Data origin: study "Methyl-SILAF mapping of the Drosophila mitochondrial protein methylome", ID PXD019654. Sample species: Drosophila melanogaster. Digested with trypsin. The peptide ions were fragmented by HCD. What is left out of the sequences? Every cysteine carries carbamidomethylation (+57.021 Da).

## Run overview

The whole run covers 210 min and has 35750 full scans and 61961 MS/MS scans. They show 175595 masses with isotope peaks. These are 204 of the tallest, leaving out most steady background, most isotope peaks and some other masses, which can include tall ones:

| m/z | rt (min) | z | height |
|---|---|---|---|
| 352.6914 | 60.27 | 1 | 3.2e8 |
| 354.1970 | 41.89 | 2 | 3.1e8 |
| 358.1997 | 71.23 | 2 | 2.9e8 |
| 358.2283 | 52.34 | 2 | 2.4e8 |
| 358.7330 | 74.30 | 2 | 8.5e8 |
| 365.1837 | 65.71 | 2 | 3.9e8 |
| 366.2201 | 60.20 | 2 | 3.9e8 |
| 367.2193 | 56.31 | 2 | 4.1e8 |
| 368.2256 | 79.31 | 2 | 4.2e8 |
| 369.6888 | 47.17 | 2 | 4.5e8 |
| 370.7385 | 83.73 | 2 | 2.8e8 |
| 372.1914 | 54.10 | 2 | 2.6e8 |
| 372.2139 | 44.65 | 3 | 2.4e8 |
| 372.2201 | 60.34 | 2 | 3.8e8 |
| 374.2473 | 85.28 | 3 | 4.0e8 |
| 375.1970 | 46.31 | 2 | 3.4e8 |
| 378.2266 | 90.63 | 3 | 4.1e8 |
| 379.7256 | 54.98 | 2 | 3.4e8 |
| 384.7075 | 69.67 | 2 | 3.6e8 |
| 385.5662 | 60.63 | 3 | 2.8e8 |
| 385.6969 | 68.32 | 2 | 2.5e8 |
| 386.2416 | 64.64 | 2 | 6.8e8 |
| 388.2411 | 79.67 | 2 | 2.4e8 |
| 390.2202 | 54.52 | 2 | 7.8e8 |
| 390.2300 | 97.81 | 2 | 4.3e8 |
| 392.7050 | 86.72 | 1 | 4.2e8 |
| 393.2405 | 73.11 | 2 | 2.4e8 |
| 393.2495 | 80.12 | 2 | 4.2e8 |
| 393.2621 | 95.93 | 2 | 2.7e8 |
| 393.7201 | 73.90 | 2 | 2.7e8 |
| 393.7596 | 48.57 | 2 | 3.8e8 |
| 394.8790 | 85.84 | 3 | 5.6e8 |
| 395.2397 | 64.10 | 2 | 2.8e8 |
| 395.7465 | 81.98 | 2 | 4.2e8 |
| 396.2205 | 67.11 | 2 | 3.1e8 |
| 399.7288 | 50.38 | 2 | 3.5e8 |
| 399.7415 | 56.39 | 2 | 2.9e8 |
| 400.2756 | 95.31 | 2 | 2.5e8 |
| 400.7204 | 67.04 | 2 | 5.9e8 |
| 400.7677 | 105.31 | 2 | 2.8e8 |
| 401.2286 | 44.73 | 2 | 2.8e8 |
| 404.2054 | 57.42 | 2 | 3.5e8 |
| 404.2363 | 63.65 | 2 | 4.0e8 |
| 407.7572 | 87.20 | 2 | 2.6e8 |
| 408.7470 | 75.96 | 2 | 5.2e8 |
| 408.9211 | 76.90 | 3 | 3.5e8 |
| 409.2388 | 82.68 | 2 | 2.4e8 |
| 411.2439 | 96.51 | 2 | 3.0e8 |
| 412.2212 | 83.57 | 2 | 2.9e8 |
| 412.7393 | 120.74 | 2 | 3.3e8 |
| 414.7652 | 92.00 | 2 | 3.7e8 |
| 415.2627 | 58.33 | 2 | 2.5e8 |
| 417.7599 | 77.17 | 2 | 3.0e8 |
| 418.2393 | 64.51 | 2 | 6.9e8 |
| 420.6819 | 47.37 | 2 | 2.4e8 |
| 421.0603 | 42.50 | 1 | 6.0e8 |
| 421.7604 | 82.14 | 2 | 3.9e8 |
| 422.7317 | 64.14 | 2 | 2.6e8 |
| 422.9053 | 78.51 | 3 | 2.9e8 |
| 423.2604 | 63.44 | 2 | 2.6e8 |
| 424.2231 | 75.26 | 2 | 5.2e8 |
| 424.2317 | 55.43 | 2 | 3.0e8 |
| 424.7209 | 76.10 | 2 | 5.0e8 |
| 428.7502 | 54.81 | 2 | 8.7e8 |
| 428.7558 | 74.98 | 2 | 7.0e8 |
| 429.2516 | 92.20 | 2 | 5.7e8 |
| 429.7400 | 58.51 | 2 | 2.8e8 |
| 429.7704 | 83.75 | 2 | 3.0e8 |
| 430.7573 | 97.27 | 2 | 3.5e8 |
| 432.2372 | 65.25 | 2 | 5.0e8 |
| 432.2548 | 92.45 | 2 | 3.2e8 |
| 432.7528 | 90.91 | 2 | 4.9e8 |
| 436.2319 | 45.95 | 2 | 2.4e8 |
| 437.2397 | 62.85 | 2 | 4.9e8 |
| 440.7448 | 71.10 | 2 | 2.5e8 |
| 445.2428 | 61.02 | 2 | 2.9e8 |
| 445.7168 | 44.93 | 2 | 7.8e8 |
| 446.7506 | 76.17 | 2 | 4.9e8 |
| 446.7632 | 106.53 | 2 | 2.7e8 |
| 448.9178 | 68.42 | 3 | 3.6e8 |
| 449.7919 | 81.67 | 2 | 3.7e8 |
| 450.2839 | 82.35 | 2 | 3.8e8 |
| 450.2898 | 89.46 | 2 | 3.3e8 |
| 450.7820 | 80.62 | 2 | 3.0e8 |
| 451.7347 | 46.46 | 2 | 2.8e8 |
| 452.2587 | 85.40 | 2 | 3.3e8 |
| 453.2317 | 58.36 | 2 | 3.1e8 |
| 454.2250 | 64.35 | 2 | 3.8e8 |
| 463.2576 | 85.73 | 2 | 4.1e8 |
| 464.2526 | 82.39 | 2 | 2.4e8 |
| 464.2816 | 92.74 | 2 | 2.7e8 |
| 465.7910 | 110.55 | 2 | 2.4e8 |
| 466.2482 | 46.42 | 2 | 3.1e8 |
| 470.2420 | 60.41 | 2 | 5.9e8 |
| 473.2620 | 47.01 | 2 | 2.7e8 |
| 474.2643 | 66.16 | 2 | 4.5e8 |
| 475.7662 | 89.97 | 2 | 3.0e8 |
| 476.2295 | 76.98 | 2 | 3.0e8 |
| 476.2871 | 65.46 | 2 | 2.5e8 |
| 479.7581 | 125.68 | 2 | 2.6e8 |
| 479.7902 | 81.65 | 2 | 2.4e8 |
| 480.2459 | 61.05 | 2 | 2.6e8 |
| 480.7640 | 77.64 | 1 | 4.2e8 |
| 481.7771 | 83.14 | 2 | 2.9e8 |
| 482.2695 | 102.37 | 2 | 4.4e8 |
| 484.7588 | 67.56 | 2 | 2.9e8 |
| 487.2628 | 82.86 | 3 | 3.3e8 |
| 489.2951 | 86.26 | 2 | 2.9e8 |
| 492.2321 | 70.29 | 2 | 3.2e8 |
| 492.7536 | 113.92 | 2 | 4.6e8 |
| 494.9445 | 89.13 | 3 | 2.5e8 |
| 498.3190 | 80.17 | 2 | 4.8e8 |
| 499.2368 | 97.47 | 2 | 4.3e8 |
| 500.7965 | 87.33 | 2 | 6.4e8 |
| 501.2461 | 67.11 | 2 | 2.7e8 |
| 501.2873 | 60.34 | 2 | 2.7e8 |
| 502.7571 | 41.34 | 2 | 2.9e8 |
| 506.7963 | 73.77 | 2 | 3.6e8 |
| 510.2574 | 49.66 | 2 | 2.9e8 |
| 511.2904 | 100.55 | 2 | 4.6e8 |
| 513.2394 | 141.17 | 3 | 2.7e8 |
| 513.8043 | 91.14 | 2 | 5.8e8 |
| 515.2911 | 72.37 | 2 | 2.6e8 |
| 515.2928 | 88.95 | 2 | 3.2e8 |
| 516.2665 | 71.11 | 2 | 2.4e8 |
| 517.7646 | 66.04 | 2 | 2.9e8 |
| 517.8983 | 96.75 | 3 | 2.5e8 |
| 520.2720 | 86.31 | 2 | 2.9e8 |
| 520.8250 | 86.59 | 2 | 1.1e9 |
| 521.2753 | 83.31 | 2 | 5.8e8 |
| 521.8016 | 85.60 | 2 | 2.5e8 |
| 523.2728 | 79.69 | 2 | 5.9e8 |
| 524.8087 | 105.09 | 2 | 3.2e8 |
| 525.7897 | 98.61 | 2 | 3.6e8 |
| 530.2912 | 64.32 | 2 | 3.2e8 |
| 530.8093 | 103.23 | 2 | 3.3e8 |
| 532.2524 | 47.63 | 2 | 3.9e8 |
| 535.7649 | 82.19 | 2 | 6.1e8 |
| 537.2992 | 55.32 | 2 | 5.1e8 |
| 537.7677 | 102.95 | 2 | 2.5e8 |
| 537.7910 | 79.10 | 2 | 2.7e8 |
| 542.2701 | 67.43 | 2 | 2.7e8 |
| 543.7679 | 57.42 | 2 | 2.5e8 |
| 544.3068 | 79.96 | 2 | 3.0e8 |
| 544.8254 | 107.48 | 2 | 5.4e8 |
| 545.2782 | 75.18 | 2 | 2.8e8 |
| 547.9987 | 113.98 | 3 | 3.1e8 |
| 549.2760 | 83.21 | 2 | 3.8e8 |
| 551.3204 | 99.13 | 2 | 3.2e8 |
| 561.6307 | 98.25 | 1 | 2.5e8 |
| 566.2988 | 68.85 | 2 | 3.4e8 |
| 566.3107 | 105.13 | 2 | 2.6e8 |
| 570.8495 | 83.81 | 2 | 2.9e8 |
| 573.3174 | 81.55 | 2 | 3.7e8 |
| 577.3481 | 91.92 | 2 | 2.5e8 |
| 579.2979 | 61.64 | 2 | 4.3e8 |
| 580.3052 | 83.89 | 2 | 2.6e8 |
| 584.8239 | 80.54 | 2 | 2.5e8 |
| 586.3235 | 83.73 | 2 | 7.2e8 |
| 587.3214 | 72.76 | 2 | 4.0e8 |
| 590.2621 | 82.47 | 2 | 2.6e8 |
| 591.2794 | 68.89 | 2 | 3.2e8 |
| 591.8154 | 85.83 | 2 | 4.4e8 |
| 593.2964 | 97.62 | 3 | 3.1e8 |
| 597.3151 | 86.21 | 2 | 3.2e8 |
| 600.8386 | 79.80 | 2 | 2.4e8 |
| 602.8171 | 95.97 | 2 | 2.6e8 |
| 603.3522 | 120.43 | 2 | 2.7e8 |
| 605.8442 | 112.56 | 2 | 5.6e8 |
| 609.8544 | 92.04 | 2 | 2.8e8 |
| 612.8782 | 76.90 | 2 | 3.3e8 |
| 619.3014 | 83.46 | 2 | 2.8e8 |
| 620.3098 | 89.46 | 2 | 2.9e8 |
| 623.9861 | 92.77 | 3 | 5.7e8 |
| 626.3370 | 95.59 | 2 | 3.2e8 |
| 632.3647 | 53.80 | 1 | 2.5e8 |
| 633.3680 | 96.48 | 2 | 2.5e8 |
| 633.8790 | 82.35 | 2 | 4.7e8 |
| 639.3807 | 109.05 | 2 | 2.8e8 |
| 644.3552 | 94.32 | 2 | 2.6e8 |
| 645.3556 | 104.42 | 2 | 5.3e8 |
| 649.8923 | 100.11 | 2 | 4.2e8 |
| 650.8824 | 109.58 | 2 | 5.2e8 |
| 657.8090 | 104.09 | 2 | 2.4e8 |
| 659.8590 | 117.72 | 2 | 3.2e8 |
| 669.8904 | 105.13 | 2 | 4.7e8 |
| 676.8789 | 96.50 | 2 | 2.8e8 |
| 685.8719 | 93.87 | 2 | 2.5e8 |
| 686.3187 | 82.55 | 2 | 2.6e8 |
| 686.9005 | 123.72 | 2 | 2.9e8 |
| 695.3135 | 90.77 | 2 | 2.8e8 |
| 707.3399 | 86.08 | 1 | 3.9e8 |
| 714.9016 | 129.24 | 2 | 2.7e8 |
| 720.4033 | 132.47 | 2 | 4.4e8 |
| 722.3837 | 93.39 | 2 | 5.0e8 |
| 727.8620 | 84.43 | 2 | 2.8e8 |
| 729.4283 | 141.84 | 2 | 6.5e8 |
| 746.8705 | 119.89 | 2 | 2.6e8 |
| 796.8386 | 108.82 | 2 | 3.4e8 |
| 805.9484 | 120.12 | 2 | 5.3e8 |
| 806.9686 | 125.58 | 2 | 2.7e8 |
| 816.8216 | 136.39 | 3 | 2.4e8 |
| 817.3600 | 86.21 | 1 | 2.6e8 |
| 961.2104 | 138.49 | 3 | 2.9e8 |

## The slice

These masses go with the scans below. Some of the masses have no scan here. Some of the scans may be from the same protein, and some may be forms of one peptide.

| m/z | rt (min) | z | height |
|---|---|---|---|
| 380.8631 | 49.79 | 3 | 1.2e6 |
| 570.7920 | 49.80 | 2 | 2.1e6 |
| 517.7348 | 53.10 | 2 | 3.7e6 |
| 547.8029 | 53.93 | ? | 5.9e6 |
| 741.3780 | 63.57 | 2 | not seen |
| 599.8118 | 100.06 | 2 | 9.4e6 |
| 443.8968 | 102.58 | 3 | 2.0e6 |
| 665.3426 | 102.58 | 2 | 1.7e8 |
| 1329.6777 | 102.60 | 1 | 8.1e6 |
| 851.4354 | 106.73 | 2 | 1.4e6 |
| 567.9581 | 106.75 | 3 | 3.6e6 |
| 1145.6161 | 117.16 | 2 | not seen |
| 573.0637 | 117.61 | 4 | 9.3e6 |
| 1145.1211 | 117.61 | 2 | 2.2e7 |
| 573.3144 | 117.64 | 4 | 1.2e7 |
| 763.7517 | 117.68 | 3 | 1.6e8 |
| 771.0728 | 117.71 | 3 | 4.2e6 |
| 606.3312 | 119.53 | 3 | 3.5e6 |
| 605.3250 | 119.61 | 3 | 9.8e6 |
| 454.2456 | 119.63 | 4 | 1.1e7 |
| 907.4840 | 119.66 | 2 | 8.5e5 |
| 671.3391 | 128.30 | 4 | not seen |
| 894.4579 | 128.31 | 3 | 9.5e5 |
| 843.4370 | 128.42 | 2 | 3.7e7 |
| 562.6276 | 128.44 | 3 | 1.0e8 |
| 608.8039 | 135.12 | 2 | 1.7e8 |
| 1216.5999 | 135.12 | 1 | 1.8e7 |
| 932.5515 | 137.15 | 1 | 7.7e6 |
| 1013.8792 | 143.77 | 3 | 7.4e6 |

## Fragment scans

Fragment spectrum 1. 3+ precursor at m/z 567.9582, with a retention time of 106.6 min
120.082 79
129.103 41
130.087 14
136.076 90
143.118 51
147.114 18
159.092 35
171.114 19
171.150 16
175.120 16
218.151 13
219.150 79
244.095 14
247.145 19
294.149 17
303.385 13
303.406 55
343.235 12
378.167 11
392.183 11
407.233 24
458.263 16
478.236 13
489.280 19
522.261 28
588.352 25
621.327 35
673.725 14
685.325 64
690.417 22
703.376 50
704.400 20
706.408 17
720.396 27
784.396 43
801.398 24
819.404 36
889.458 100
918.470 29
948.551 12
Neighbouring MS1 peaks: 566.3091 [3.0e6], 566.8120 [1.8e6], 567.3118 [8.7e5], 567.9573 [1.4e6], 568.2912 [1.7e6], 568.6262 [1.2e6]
Interpreted peaks:
m/z 120.08: imm(F)
m/z 129.10: y1-H2O
m/z 130.09: y1-NH3
m/z 136.08: imm(Y)
m/z 143.12: a2
m/z 147.11: y1
m/z 171.11: b2
m/z 294.15: y2
m/z 343.24: y3-CH4SO
m/z 378.17: internal VYD
m/z 392.18: internal YDL
m/z 407.23: y3
m/z 458.26: y4-CH4SO
m/z 522.26: y4
m/z 621.33: y5-CH4SO
m/z 685.33: y5
m/z 720.40: y6-CH4SO
m/z 784.40: y6
m/z 801.40: b8-H2O
m/z 819.40: b8
m/z 918.47: b9
Best hit: GLGNKDFSVVYDLM[Oxidation]K (prob. 99%)

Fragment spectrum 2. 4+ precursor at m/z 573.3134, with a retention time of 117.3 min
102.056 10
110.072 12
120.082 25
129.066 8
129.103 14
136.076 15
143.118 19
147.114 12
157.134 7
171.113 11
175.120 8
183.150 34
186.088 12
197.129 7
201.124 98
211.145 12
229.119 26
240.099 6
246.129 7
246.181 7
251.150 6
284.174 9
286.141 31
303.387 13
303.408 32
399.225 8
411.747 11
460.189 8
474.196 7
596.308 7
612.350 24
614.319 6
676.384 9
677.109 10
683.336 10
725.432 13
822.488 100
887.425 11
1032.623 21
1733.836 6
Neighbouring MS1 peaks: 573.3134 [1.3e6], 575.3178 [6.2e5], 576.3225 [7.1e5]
Interpreted peaks:
m/z 110.07: imm(H)
m/z 129.10: y1-H2O
m/z 143.12: internal LG-CO
m/z 147.11: y1
m/z 171.11: internal LG
m/z 183.15: internal PI-CO
m/z 186.09: internal AN
m/z 201.12: a2
m/z 211.15: internal PI
m/z 229.12: b2
m/z 284.17: y2
m/z 286.14: b3
m/z 399.23: b4
m/z 411.75: y8 2+
m/z 596.31: b7-H2O
m/z 612.35: y6
m/z 614.32: b7
m/z 725.43: y7
m/z 822.49: y8
m/z 1032.62: y10
Best hit: DLGLASGVANASNSPIPLGSLAHK isolated at M+1 (prob. 85%)

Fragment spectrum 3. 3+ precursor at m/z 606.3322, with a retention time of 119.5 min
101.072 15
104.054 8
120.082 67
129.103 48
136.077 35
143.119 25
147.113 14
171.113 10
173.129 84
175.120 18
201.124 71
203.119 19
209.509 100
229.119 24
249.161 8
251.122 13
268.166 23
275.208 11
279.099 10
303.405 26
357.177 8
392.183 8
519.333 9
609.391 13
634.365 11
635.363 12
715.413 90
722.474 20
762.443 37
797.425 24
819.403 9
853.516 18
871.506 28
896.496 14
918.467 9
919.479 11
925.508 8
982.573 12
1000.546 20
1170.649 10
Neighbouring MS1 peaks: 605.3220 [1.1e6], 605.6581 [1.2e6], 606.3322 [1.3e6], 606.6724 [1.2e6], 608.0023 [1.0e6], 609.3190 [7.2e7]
Interpreted peaks:
m/z 104.05: imm(M)
m/z 120.08: imm(F)
m/z 129.10: y1-H2O
m/z 136.08: imm(Y)
m/z 143.12: a2
m/z 147.11: y1
m/z 171.11: b2
m/z 275.21: y2
m/z 392.18: internal YDL
m/z 519.33: y4
m/z 634.37: y5
m/z 635.36: y5 M+1
m/z 797.43: y6
m/z 819.40: b8
m/z 896.50: y7
m/z 918.47: b9
m/z 919.48: b9 M+1
Best hit: GLGNKDFSVVYDLMKK isolated at M+3 (prob. 98%)

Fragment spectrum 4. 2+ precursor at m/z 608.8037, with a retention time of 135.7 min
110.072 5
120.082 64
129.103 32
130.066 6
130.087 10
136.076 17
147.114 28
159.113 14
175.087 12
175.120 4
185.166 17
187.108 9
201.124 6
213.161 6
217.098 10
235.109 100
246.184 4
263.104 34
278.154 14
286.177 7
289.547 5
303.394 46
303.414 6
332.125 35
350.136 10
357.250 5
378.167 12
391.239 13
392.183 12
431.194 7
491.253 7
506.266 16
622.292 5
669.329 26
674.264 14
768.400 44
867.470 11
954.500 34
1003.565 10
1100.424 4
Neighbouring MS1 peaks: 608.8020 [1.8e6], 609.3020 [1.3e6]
Interpreted peaks:
m/z 120.08: imm(F)
m/z 129.10: y1-H2O
m/z 130.09: y1-NH3
m/z 136.08: imm(Y)
m/z 147.11: y1
m/z 159.11: internal SV-CO
m/z 187.11: internal SV
m/z 235.11: a2
m/z 263.10: b2
m/z 278.15: y2
m/z 286.18: internal SVV
m/z 332.13: b3-H2O
m/z 350.14: b3
m/z 378.17: internal VYD
m/z 391.24: y3
m/z 392.18: internal YDL
m/z 431.19: b4-H2O
m/z 491.25: internal VYDL
m/z 506.27: y4
m/z 669.33: y5
m/z 768.40: y6
m/z 867.47: y7
m/z 954.50: y8
Best hit: DFSVVYDLMK (prob. 99%)

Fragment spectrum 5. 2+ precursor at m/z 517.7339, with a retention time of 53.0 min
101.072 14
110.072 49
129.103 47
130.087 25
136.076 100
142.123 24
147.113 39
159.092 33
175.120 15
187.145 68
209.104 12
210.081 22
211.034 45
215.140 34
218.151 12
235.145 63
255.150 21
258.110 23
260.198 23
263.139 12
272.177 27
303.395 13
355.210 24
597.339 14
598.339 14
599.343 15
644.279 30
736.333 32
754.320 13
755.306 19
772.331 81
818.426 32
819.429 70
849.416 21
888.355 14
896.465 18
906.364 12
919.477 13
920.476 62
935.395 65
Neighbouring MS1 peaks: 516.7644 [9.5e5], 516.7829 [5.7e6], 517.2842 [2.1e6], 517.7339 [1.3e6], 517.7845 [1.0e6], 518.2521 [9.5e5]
Interpreted peaks:
m/z 101.07: imm(Q)
m/z 129.10: y1-H2O
m/z 130.09: y1-NH3
m/z 136.08: imm(Y)
m/z 147.11: y1
m/z 235.15: a2
m/z 263.14: b2
m/z 754.32: y6-H2O
m/z 755.31: y6-NH3
m/z 772.33: y6
m/z 888.36: b7
m/z 935.40: y7
Best hit: VYQSLCDK with a sodium ion in place of a proton (+21.982 Da); the site is not settled (prob. 90%)

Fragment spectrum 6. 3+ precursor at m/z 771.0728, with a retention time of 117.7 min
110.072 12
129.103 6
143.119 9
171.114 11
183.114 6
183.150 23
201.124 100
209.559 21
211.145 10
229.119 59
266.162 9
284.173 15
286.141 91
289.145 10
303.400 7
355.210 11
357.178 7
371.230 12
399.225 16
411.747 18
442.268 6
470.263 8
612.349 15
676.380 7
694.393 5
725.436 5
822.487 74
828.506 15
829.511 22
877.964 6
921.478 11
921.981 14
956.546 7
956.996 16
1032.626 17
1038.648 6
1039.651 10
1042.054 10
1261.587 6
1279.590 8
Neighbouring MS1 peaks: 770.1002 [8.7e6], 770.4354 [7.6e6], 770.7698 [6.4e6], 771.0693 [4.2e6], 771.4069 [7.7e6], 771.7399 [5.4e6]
Interpreted peaks: nothing assigned
Best hit: unknown

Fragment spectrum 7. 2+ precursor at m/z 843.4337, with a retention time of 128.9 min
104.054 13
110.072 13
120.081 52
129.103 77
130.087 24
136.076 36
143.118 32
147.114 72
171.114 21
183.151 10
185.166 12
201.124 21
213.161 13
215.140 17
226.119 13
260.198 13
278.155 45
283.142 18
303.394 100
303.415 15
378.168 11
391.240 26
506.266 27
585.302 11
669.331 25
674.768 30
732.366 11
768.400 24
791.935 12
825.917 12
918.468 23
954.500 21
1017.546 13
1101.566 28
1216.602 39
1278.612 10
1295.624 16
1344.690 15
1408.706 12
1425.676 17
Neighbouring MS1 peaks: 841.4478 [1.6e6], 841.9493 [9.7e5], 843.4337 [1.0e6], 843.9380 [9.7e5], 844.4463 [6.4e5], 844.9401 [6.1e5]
Against scan 1, this peptide measures about 16.00 Da lighter. Shared peaks include that scan's b2, b9 and y1. Shifted by that mass: that scan's y2 to 278.16, y3 to 391.24, y4 to 506.27, y5 to 669.33, y6 to 768.40.
Interpreted peaks:
m/z 104.05: imm(M)
m/z 120.08: imm(F)
m/z 129.10: y1-H2O
m/z 130.09: y1-NH3
m/z 136.08: imm(Y)
m/z 143.12: a2
m/z 147.11: y1
m/z 171.11: b2
m/z 278.16: y2
m/z 378.17: internal VYD
m/z 391.24: y3
m/z 506.27: y4
m/z 585.30: b6
m/z 669.33: y5
m/z 732.37: b7
m/z 768.40: y6
m/z 918.47: b9
m/z 954.50: y8
m/z 1017.55: b10
m/z 1101.57: y9
m/z 1216.60: y10
m/z 1278.61: b12-NH3
m/z 1295.62: b12
m/z 1344.69: y11
m/z 1408.71: b13
Best hit: GLGNKDFSVVYDLMK (prob. 99%)

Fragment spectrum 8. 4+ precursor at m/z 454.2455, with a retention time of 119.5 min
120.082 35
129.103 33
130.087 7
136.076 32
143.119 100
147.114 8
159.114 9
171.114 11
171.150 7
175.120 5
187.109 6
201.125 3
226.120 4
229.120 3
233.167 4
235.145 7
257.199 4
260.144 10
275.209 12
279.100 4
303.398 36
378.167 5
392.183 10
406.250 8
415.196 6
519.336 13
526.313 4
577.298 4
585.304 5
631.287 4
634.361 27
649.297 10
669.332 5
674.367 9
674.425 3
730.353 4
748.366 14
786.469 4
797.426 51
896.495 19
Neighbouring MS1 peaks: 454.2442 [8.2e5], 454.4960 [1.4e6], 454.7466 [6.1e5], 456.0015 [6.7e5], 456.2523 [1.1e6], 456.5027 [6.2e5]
Against scan 7, this peptide measures about 128.10 Da heavier. Recurring here: scan 7's b2, b6 and y1. Shifted by that mass: scan 7's y2 to 406.25 (y3 here), y3 to 519.34 (y4 here), y4 to 634.36 (y5 here), y5 to 797.43 (y6 here), y6 to 896.50 (y7 here).
Interpreted peaks:
m/z 120.08: imm(F)
m/z 129.10: y1-H2O
m/z 130.09: y1-NH3
m/z 136.08: imm(Y)
m/z 143.12: a2
m/z 147.11: y1
m/z 159.11: internal SV-CO
m/z 171.11: b2
m/z 187.11: internal SV
m/z 201.13: internal DL-CO
m/z 229.12: internal DL
m/z 257.20: y2-H2O
m/z 260.14: internal MK
m/z 275.21: y2
m/z 279.10: internal YD
m/z 378.17: internal VYD
m/z 392.18: internal YDL
m/z 406.25: y3
m/z 415.20: internal GNKD
m/z 519.34: y4
m/z 585.30: b6
m/z 634.36: y5
m/z 797.43: y6
m/z 896.50: y7
Best hit: GLGNKDFSVVYDLMKK (prob. 99%)

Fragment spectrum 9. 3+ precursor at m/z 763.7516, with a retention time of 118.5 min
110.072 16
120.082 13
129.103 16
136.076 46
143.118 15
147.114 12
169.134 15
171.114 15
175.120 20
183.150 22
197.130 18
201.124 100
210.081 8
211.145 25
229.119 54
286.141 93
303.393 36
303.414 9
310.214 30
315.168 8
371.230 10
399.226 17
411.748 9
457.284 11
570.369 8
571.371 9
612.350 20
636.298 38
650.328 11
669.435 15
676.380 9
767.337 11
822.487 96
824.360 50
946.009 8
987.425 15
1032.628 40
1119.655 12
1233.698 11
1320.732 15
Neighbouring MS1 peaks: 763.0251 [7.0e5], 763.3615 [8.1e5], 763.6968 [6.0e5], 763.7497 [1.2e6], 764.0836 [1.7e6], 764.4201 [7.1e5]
Interpreted peaks:
m/z 110.07: imm(H)
m/z 129.10: y1-H2O
m/z 143.12: internal LG-CO
m/z 147.11: y1
m/z 171.11: internal LG
m/z 183.15: internal PI-CO
m/z 201.12: a2
m/z 211.15: internal PI
m/z 229.12: b2
m/z 286.14: b3
m/z 315.17: internal ASGV
m/z 371.23: a4
m/z 399.23: b4
m/z 411.75: y8 2+
m/z 612.35: y6
m/z 822.49: y8
m/z 946.01: y20 2+
m/z 1032.63: y10
m/z 1119.66: y11
m/z 1233.70: y12
m/z 1320.73: y13
Best hit: DLGLASGVANASNSPIPLGSLAHK (prob. 90%)

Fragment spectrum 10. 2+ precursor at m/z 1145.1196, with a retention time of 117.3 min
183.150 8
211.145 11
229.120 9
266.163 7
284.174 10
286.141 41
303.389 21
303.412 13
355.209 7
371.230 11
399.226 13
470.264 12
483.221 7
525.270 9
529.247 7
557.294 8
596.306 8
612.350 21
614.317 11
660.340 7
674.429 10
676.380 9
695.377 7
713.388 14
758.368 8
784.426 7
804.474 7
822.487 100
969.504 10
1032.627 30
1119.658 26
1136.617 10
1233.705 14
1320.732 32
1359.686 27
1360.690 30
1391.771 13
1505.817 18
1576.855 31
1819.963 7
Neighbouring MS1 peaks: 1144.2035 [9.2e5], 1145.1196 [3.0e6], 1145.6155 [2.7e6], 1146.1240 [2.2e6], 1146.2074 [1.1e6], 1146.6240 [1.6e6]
The same neutral mass as scan 9, in a different charge state. Shared peaks include that scan's b3, b4, y6, y8, y10, y11, y12 and y13.
Interpreted peaks:
m/z 183.15: internal PI-CO
m/z 211.15: internal PI
m/z 229.12: b2
m/z 266.16: y2-H2O
m/z 284.17: y2
m/z 286.14: b3
m/z 355.21: y3
m/z 371.23: a4
m/z 399.23: b4
m/z 470.26: b5
m/z 557.29: b6
m/z 596.31: b7-H2O
m/z 612.35: y6
m/z 614.32: b7
m/z 695.38: b8-H2O
m/z 713.39: b8
m/z 784.43: b9
m/z 804.47: y8-H2O
m/z 822.49: y8
m/z 969.50: b11
m/z 1032.63: y10
m/z 1119.66: y11
m/z 1136.62: p-NH3 2+
m/z 1233.71: y12
m/z 1320.73: y13
m/z 1391.77: y14
m/z 1505.82: y15
m/z 1576.86: y16
m/z 1819.96: y19
Best hit: DLGLASGVANASNSPIPLGSLAHK (prob. 99%)

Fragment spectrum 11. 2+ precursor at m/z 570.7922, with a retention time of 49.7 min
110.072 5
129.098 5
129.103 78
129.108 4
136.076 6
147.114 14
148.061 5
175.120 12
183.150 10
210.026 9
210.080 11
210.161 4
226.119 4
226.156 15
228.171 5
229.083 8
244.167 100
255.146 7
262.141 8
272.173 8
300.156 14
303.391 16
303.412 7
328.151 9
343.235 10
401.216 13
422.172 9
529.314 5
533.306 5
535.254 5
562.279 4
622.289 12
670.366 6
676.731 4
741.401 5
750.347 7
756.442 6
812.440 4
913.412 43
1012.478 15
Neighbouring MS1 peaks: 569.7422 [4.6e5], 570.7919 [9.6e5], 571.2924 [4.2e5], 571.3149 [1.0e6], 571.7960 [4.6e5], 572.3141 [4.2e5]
Interpreted peaks:
m/z 129.10: y1-H2O
m/z 136.08: imm(Y)
m/z 147.11: y1
m/z 210.16: b2-H2O
m/z 228.17: b2
m/z 262.14: y2
m/z 422.17: y3
m/z 535.25: y4
m/z 562.28: p-NH3 2+
m/z 622.29: y5
m/z 750.35: y6
m/z 913.41: y7
m/z 1012.48: y8
Best hit: KVYQSLCDK (prob. 99%)

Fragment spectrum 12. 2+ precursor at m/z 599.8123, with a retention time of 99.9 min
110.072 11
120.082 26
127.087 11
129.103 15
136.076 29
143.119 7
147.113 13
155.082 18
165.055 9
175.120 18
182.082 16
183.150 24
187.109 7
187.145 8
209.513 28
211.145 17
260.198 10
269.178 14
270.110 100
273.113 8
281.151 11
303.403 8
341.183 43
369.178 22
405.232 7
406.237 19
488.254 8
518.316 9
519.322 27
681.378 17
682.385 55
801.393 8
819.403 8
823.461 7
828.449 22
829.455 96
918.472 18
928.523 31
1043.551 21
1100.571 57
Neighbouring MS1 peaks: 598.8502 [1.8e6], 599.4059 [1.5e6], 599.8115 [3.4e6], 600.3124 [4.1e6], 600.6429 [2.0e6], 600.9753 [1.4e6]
Relative to scan 7, the neutral mass is about 487.24 Da lighter. Recurring here: that scan's b9. Shifted by that mass: that scan's y5 to 182.08 (y1 here), y6 to 281.15 (y2 here).
Interpreted peaks:
m/z 120.08: imm(F)
m/z 136.08: imm(Y)
m/z 143.12: a2
m/z 182.08: y1
m/z 281.15: y2
m/z 801.39: b8-H2O
m/z 819.40: b8
m/z 918.47: b9
Best hit: GLGNKDFSVVY (prob. 70%)

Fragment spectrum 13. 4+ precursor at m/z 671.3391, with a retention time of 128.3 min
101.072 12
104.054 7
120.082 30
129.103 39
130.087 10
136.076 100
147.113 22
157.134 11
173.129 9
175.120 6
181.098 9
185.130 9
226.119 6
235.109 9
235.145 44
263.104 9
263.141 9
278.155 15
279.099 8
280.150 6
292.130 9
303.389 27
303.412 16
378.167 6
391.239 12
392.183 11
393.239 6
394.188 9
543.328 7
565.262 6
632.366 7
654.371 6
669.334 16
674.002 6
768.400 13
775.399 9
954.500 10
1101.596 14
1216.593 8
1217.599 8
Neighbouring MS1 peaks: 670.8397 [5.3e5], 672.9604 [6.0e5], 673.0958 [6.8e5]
Interpreted peaks:
m/z 101.07: imm(Q)
m/z 104.05: imm(M)
m/z 120.08: imm(F)
m/z 129.10: y1-H2O
m/z 130.09: y1-NH3
m/z 136.08: imm(Y)
m/z 147.11: y1
m/z 235.11: internal FS
m/z 235.15: a2
m/z 263.10: internal DF
m/z 263.14: b2
m/z 278.16: y2
m/z 279.10: internal YD
m/z 292.13: internal YQ
m/z 378.17: internal VYD
m/z 391.24: y3
m/z 392.18: internal YDL
m/z 669.33: y5
m/z 768.40: y6
m/z 954.50: y8
m/z 1216.59: y10
m/z 1217.60: y10 M+1
Best hit: VYQSLCDKGLGNKDFSVVYDLMK isolated at M+3 (prob. 75%); else VYQ[Deamidated]SLCDKGLGNKDFSVVYDLMK isolated at M+2 (prob. 10%)
The extra dalton could be deamidation or an isotope peak.

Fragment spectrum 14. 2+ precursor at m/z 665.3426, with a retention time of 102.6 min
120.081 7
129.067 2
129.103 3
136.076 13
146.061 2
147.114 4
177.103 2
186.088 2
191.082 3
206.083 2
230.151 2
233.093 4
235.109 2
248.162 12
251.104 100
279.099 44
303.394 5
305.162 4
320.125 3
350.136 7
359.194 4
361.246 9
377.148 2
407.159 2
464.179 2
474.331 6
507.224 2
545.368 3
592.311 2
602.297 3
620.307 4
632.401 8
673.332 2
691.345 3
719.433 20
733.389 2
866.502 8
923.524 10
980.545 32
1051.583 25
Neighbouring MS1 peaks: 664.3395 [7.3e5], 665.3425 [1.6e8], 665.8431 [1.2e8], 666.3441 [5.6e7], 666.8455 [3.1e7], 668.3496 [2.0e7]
Interpreted peaks:
m/z 120.08: imm(F)
m/z 129.07: internal AG
m/z 129.10: y1-H2O
m/z 136.08: imm(Y)
m/z 147.11: y1
m/z 186.09: internal AGG
m/z 230.15: y2-H2O
m/z 235.11: internal YA
m/z 248.16: y2
m/z 251.10: a2
m/z 279.10: b2
m/z 350.14: b3
m/z 359.19: internal SSAL
m/z 361.25: y3
m/z 407.16: b4
m/z 464.18: b5
m/z 474.33: y4
m/z 545.37: y5
m/z 632.40: y6
m/z 719.43: y7
m/z 866.50: y8
m/z 923.52: y9
m/z 980.55: y10
m/z 1051.58: y11
Best hit: DYAGGFSSALITK (prob. 99%)

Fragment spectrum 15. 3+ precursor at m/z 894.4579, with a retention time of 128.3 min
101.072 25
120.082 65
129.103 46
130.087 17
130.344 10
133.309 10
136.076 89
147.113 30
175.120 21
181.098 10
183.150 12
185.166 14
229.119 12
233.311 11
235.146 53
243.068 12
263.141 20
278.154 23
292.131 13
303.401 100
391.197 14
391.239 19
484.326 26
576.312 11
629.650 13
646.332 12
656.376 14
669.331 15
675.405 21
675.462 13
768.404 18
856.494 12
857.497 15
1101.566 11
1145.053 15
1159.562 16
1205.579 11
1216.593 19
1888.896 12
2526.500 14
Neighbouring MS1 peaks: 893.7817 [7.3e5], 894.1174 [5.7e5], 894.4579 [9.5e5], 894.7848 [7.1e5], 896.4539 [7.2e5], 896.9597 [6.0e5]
Interpreted peaks:
m/z 101.07: imm(Q)
m/z 120.08: imm(F)
m/z 129.10: y1-H2O
m/z 130.09: y1-NH3
m/z 136.08: imm(Y)
m/z 147.11: y1
m/z 229.12: internal DL
m/z 235.15: a2
m/z 263.14: b2
m/z 278.15: y2
m/z 292.13: internal YQ
m/z 391.20: b3
m/z 391.24: y3
m/z 669.33: y5
m/z 768.40: y6
m/z 1101.57: y9
m/z 1145.05: b20 2+
m/z 1216.59: y10
Best hit: VYQSLCDKGLGNKDFSVVYDLMK isolated at M+2 (prob. 90%)

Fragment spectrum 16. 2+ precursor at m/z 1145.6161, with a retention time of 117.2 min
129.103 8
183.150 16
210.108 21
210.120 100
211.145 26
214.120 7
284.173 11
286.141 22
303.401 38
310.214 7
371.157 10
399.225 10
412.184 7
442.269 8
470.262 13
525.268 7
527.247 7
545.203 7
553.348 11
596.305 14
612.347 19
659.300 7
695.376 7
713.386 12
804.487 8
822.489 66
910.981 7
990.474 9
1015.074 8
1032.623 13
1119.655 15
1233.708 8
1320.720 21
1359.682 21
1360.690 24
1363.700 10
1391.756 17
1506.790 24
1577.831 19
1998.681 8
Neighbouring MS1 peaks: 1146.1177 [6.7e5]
Relative to scan 9, this peptide measures about 0.98 Da heavier. The peaks in common include that scan's b3, b4, y6, y8, y10, y11, y12 and y13.
Interpreted peaks:
m/z 129.10: y1-H2O
m/z 183.15: internal PI-CO
m/z 211.15: internal PI
m/z 284.17: y2
m/z 286.14: b3
m/z 399.23: b4
m/z 442.27: a5
m/z 470.26: b5
m/z 596.31: b7-H2O
m/z 612.35: y6
m/z 695.38: b8-H2O
m/z 713.39: b8
m/z 822.49: y8
m/z 910.98: y19 2+
m/z 1032.62: y10
m/z 1119.66: y11
m/z 1233.71: y12
m/z 1320.72: y13
m/z 1391.76: y14
m/z 1506.79: y15
m/z 1577.83: y16
Best hit: DLGLASGVAN[Deamidated]ASNSPIPLGSLAHK (prob. 98%)

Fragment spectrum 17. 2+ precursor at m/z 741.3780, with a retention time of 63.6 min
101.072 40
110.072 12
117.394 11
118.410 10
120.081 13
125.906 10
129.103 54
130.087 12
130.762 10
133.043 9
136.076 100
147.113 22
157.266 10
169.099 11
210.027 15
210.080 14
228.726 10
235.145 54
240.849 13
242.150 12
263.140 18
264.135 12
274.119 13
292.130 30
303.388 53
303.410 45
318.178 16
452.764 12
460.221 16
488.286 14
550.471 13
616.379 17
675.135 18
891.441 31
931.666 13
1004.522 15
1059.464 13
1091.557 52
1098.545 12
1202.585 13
Interpreted peaks:
m/z 101.07: imm(Q)
m/z 129.10: y1-H2O
m/z 130.09: y1-NH3
m/z 133.04: imm(C(cam))
m/z 136.08: imm(Y)
m/z 147.11: y1
m/z 235.15: a2
m/z 263.14: b2
m/z 264.14: internal YQ-CO
m/z 292.13: internal YQ
m/z 318.18: y3
m/z 460.22: b4-H2O
m/z 488.29: y5
m/z 616.38: y6
m/z 891.44: y8
m/z 1004.52: y9
m/z 1091.56: y10
m/z 1202.59: y11-NH3
Best hit: VYQSLCDKGLGNK (prob. 99%)

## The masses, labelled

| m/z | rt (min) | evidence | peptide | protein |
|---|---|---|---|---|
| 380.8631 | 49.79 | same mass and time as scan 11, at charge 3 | KVYQSLCDK | Hibadh |
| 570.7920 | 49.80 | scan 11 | KVYQSLCDK | Hibadh |
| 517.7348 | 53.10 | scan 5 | VYQSLCDK with a sodium ion in place of a proton (+21.982 Da); the site is not settled | Hibadh |
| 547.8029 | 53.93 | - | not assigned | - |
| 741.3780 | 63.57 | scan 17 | VYQSLCDKGLGNK | Hibadh |
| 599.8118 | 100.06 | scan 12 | GLGNKDFSVVY (uncertain) | Hibadh, if the peptide is right |
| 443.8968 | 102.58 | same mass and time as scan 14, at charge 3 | DYAGGFSSALITK | Hibadh |
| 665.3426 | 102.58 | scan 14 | DYAGGFSSALITK | Hibadh |
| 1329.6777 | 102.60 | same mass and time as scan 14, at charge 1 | DYAGGFSSALITK | Hibadh |
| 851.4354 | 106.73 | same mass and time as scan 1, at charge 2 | GLGNKDFSVVYDLM[Oxidation]K | Hibadh |
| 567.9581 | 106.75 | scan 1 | GLGNKDFSVVYDLM[Oxidation]K | Hibadh |
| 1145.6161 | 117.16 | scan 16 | DLGLASGVAN[Deamidated]ASNSPIPLGSLAHK | Hibadh |
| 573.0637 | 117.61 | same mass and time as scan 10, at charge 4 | DLGLASGVANASNSPIPLGSLAHK | Hibadh |
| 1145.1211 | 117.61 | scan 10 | DLGLASGVANASNSPIPLGSLAHK | Hibadh |
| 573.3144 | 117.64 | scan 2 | DLGLASGVANASNSPIPLGSLAHK isolated at M+1 | Hibadh |
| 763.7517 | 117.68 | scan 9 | DLGLASGVANASNSPIPLGSLAHK | Hibadh |
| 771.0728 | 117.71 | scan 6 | not assigned | - |
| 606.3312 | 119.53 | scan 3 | GLGNKDFSVVYDLMKK isolated at M+3 | Hibadh |
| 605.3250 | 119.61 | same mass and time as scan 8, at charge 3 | GLGNKDFSVVYDLMKK | Hibadh |
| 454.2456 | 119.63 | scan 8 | GLGNKDFSVVYDLMKK | Hibadh |
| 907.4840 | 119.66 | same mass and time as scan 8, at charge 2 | GLGNKDFSVVYDLMKK | Hibadh |
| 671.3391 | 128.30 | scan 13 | VYQSLCDKGLGNKDFSVVYDLMK isolated at M+3 (uncertain) | Hibadh |
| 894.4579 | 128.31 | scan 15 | VYQSLCDKGLGNKDFSVVYDLMK isolated at M+2 | Hibadh |
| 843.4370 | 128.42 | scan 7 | GLGNKDFSVVYDLMK | Hibadh |
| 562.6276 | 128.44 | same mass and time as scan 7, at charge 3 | GLGNKDFSVVYDLMK | Hibadh |
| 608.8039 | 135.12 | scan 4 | DFSVVYDLMK | Hibadh |
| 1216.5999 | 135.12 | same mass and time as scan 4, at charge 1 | DFSVVYDLMK | Hibadh |
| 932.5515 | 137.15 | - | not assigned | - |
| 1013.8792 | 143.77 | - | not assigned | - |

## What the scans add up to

- Scans 1, 2, 3, 4, 5, 7, 8, 9, 10, 11, 13, 14, 15, 16 and 17: 9 peptides of 3-hydroxyisobutyrate dehydrogenase, mitochondrial (Hibadh, Q9V8M5). These scans cover residues 259-319 of its 324 residues. Scan 12 may belong here too.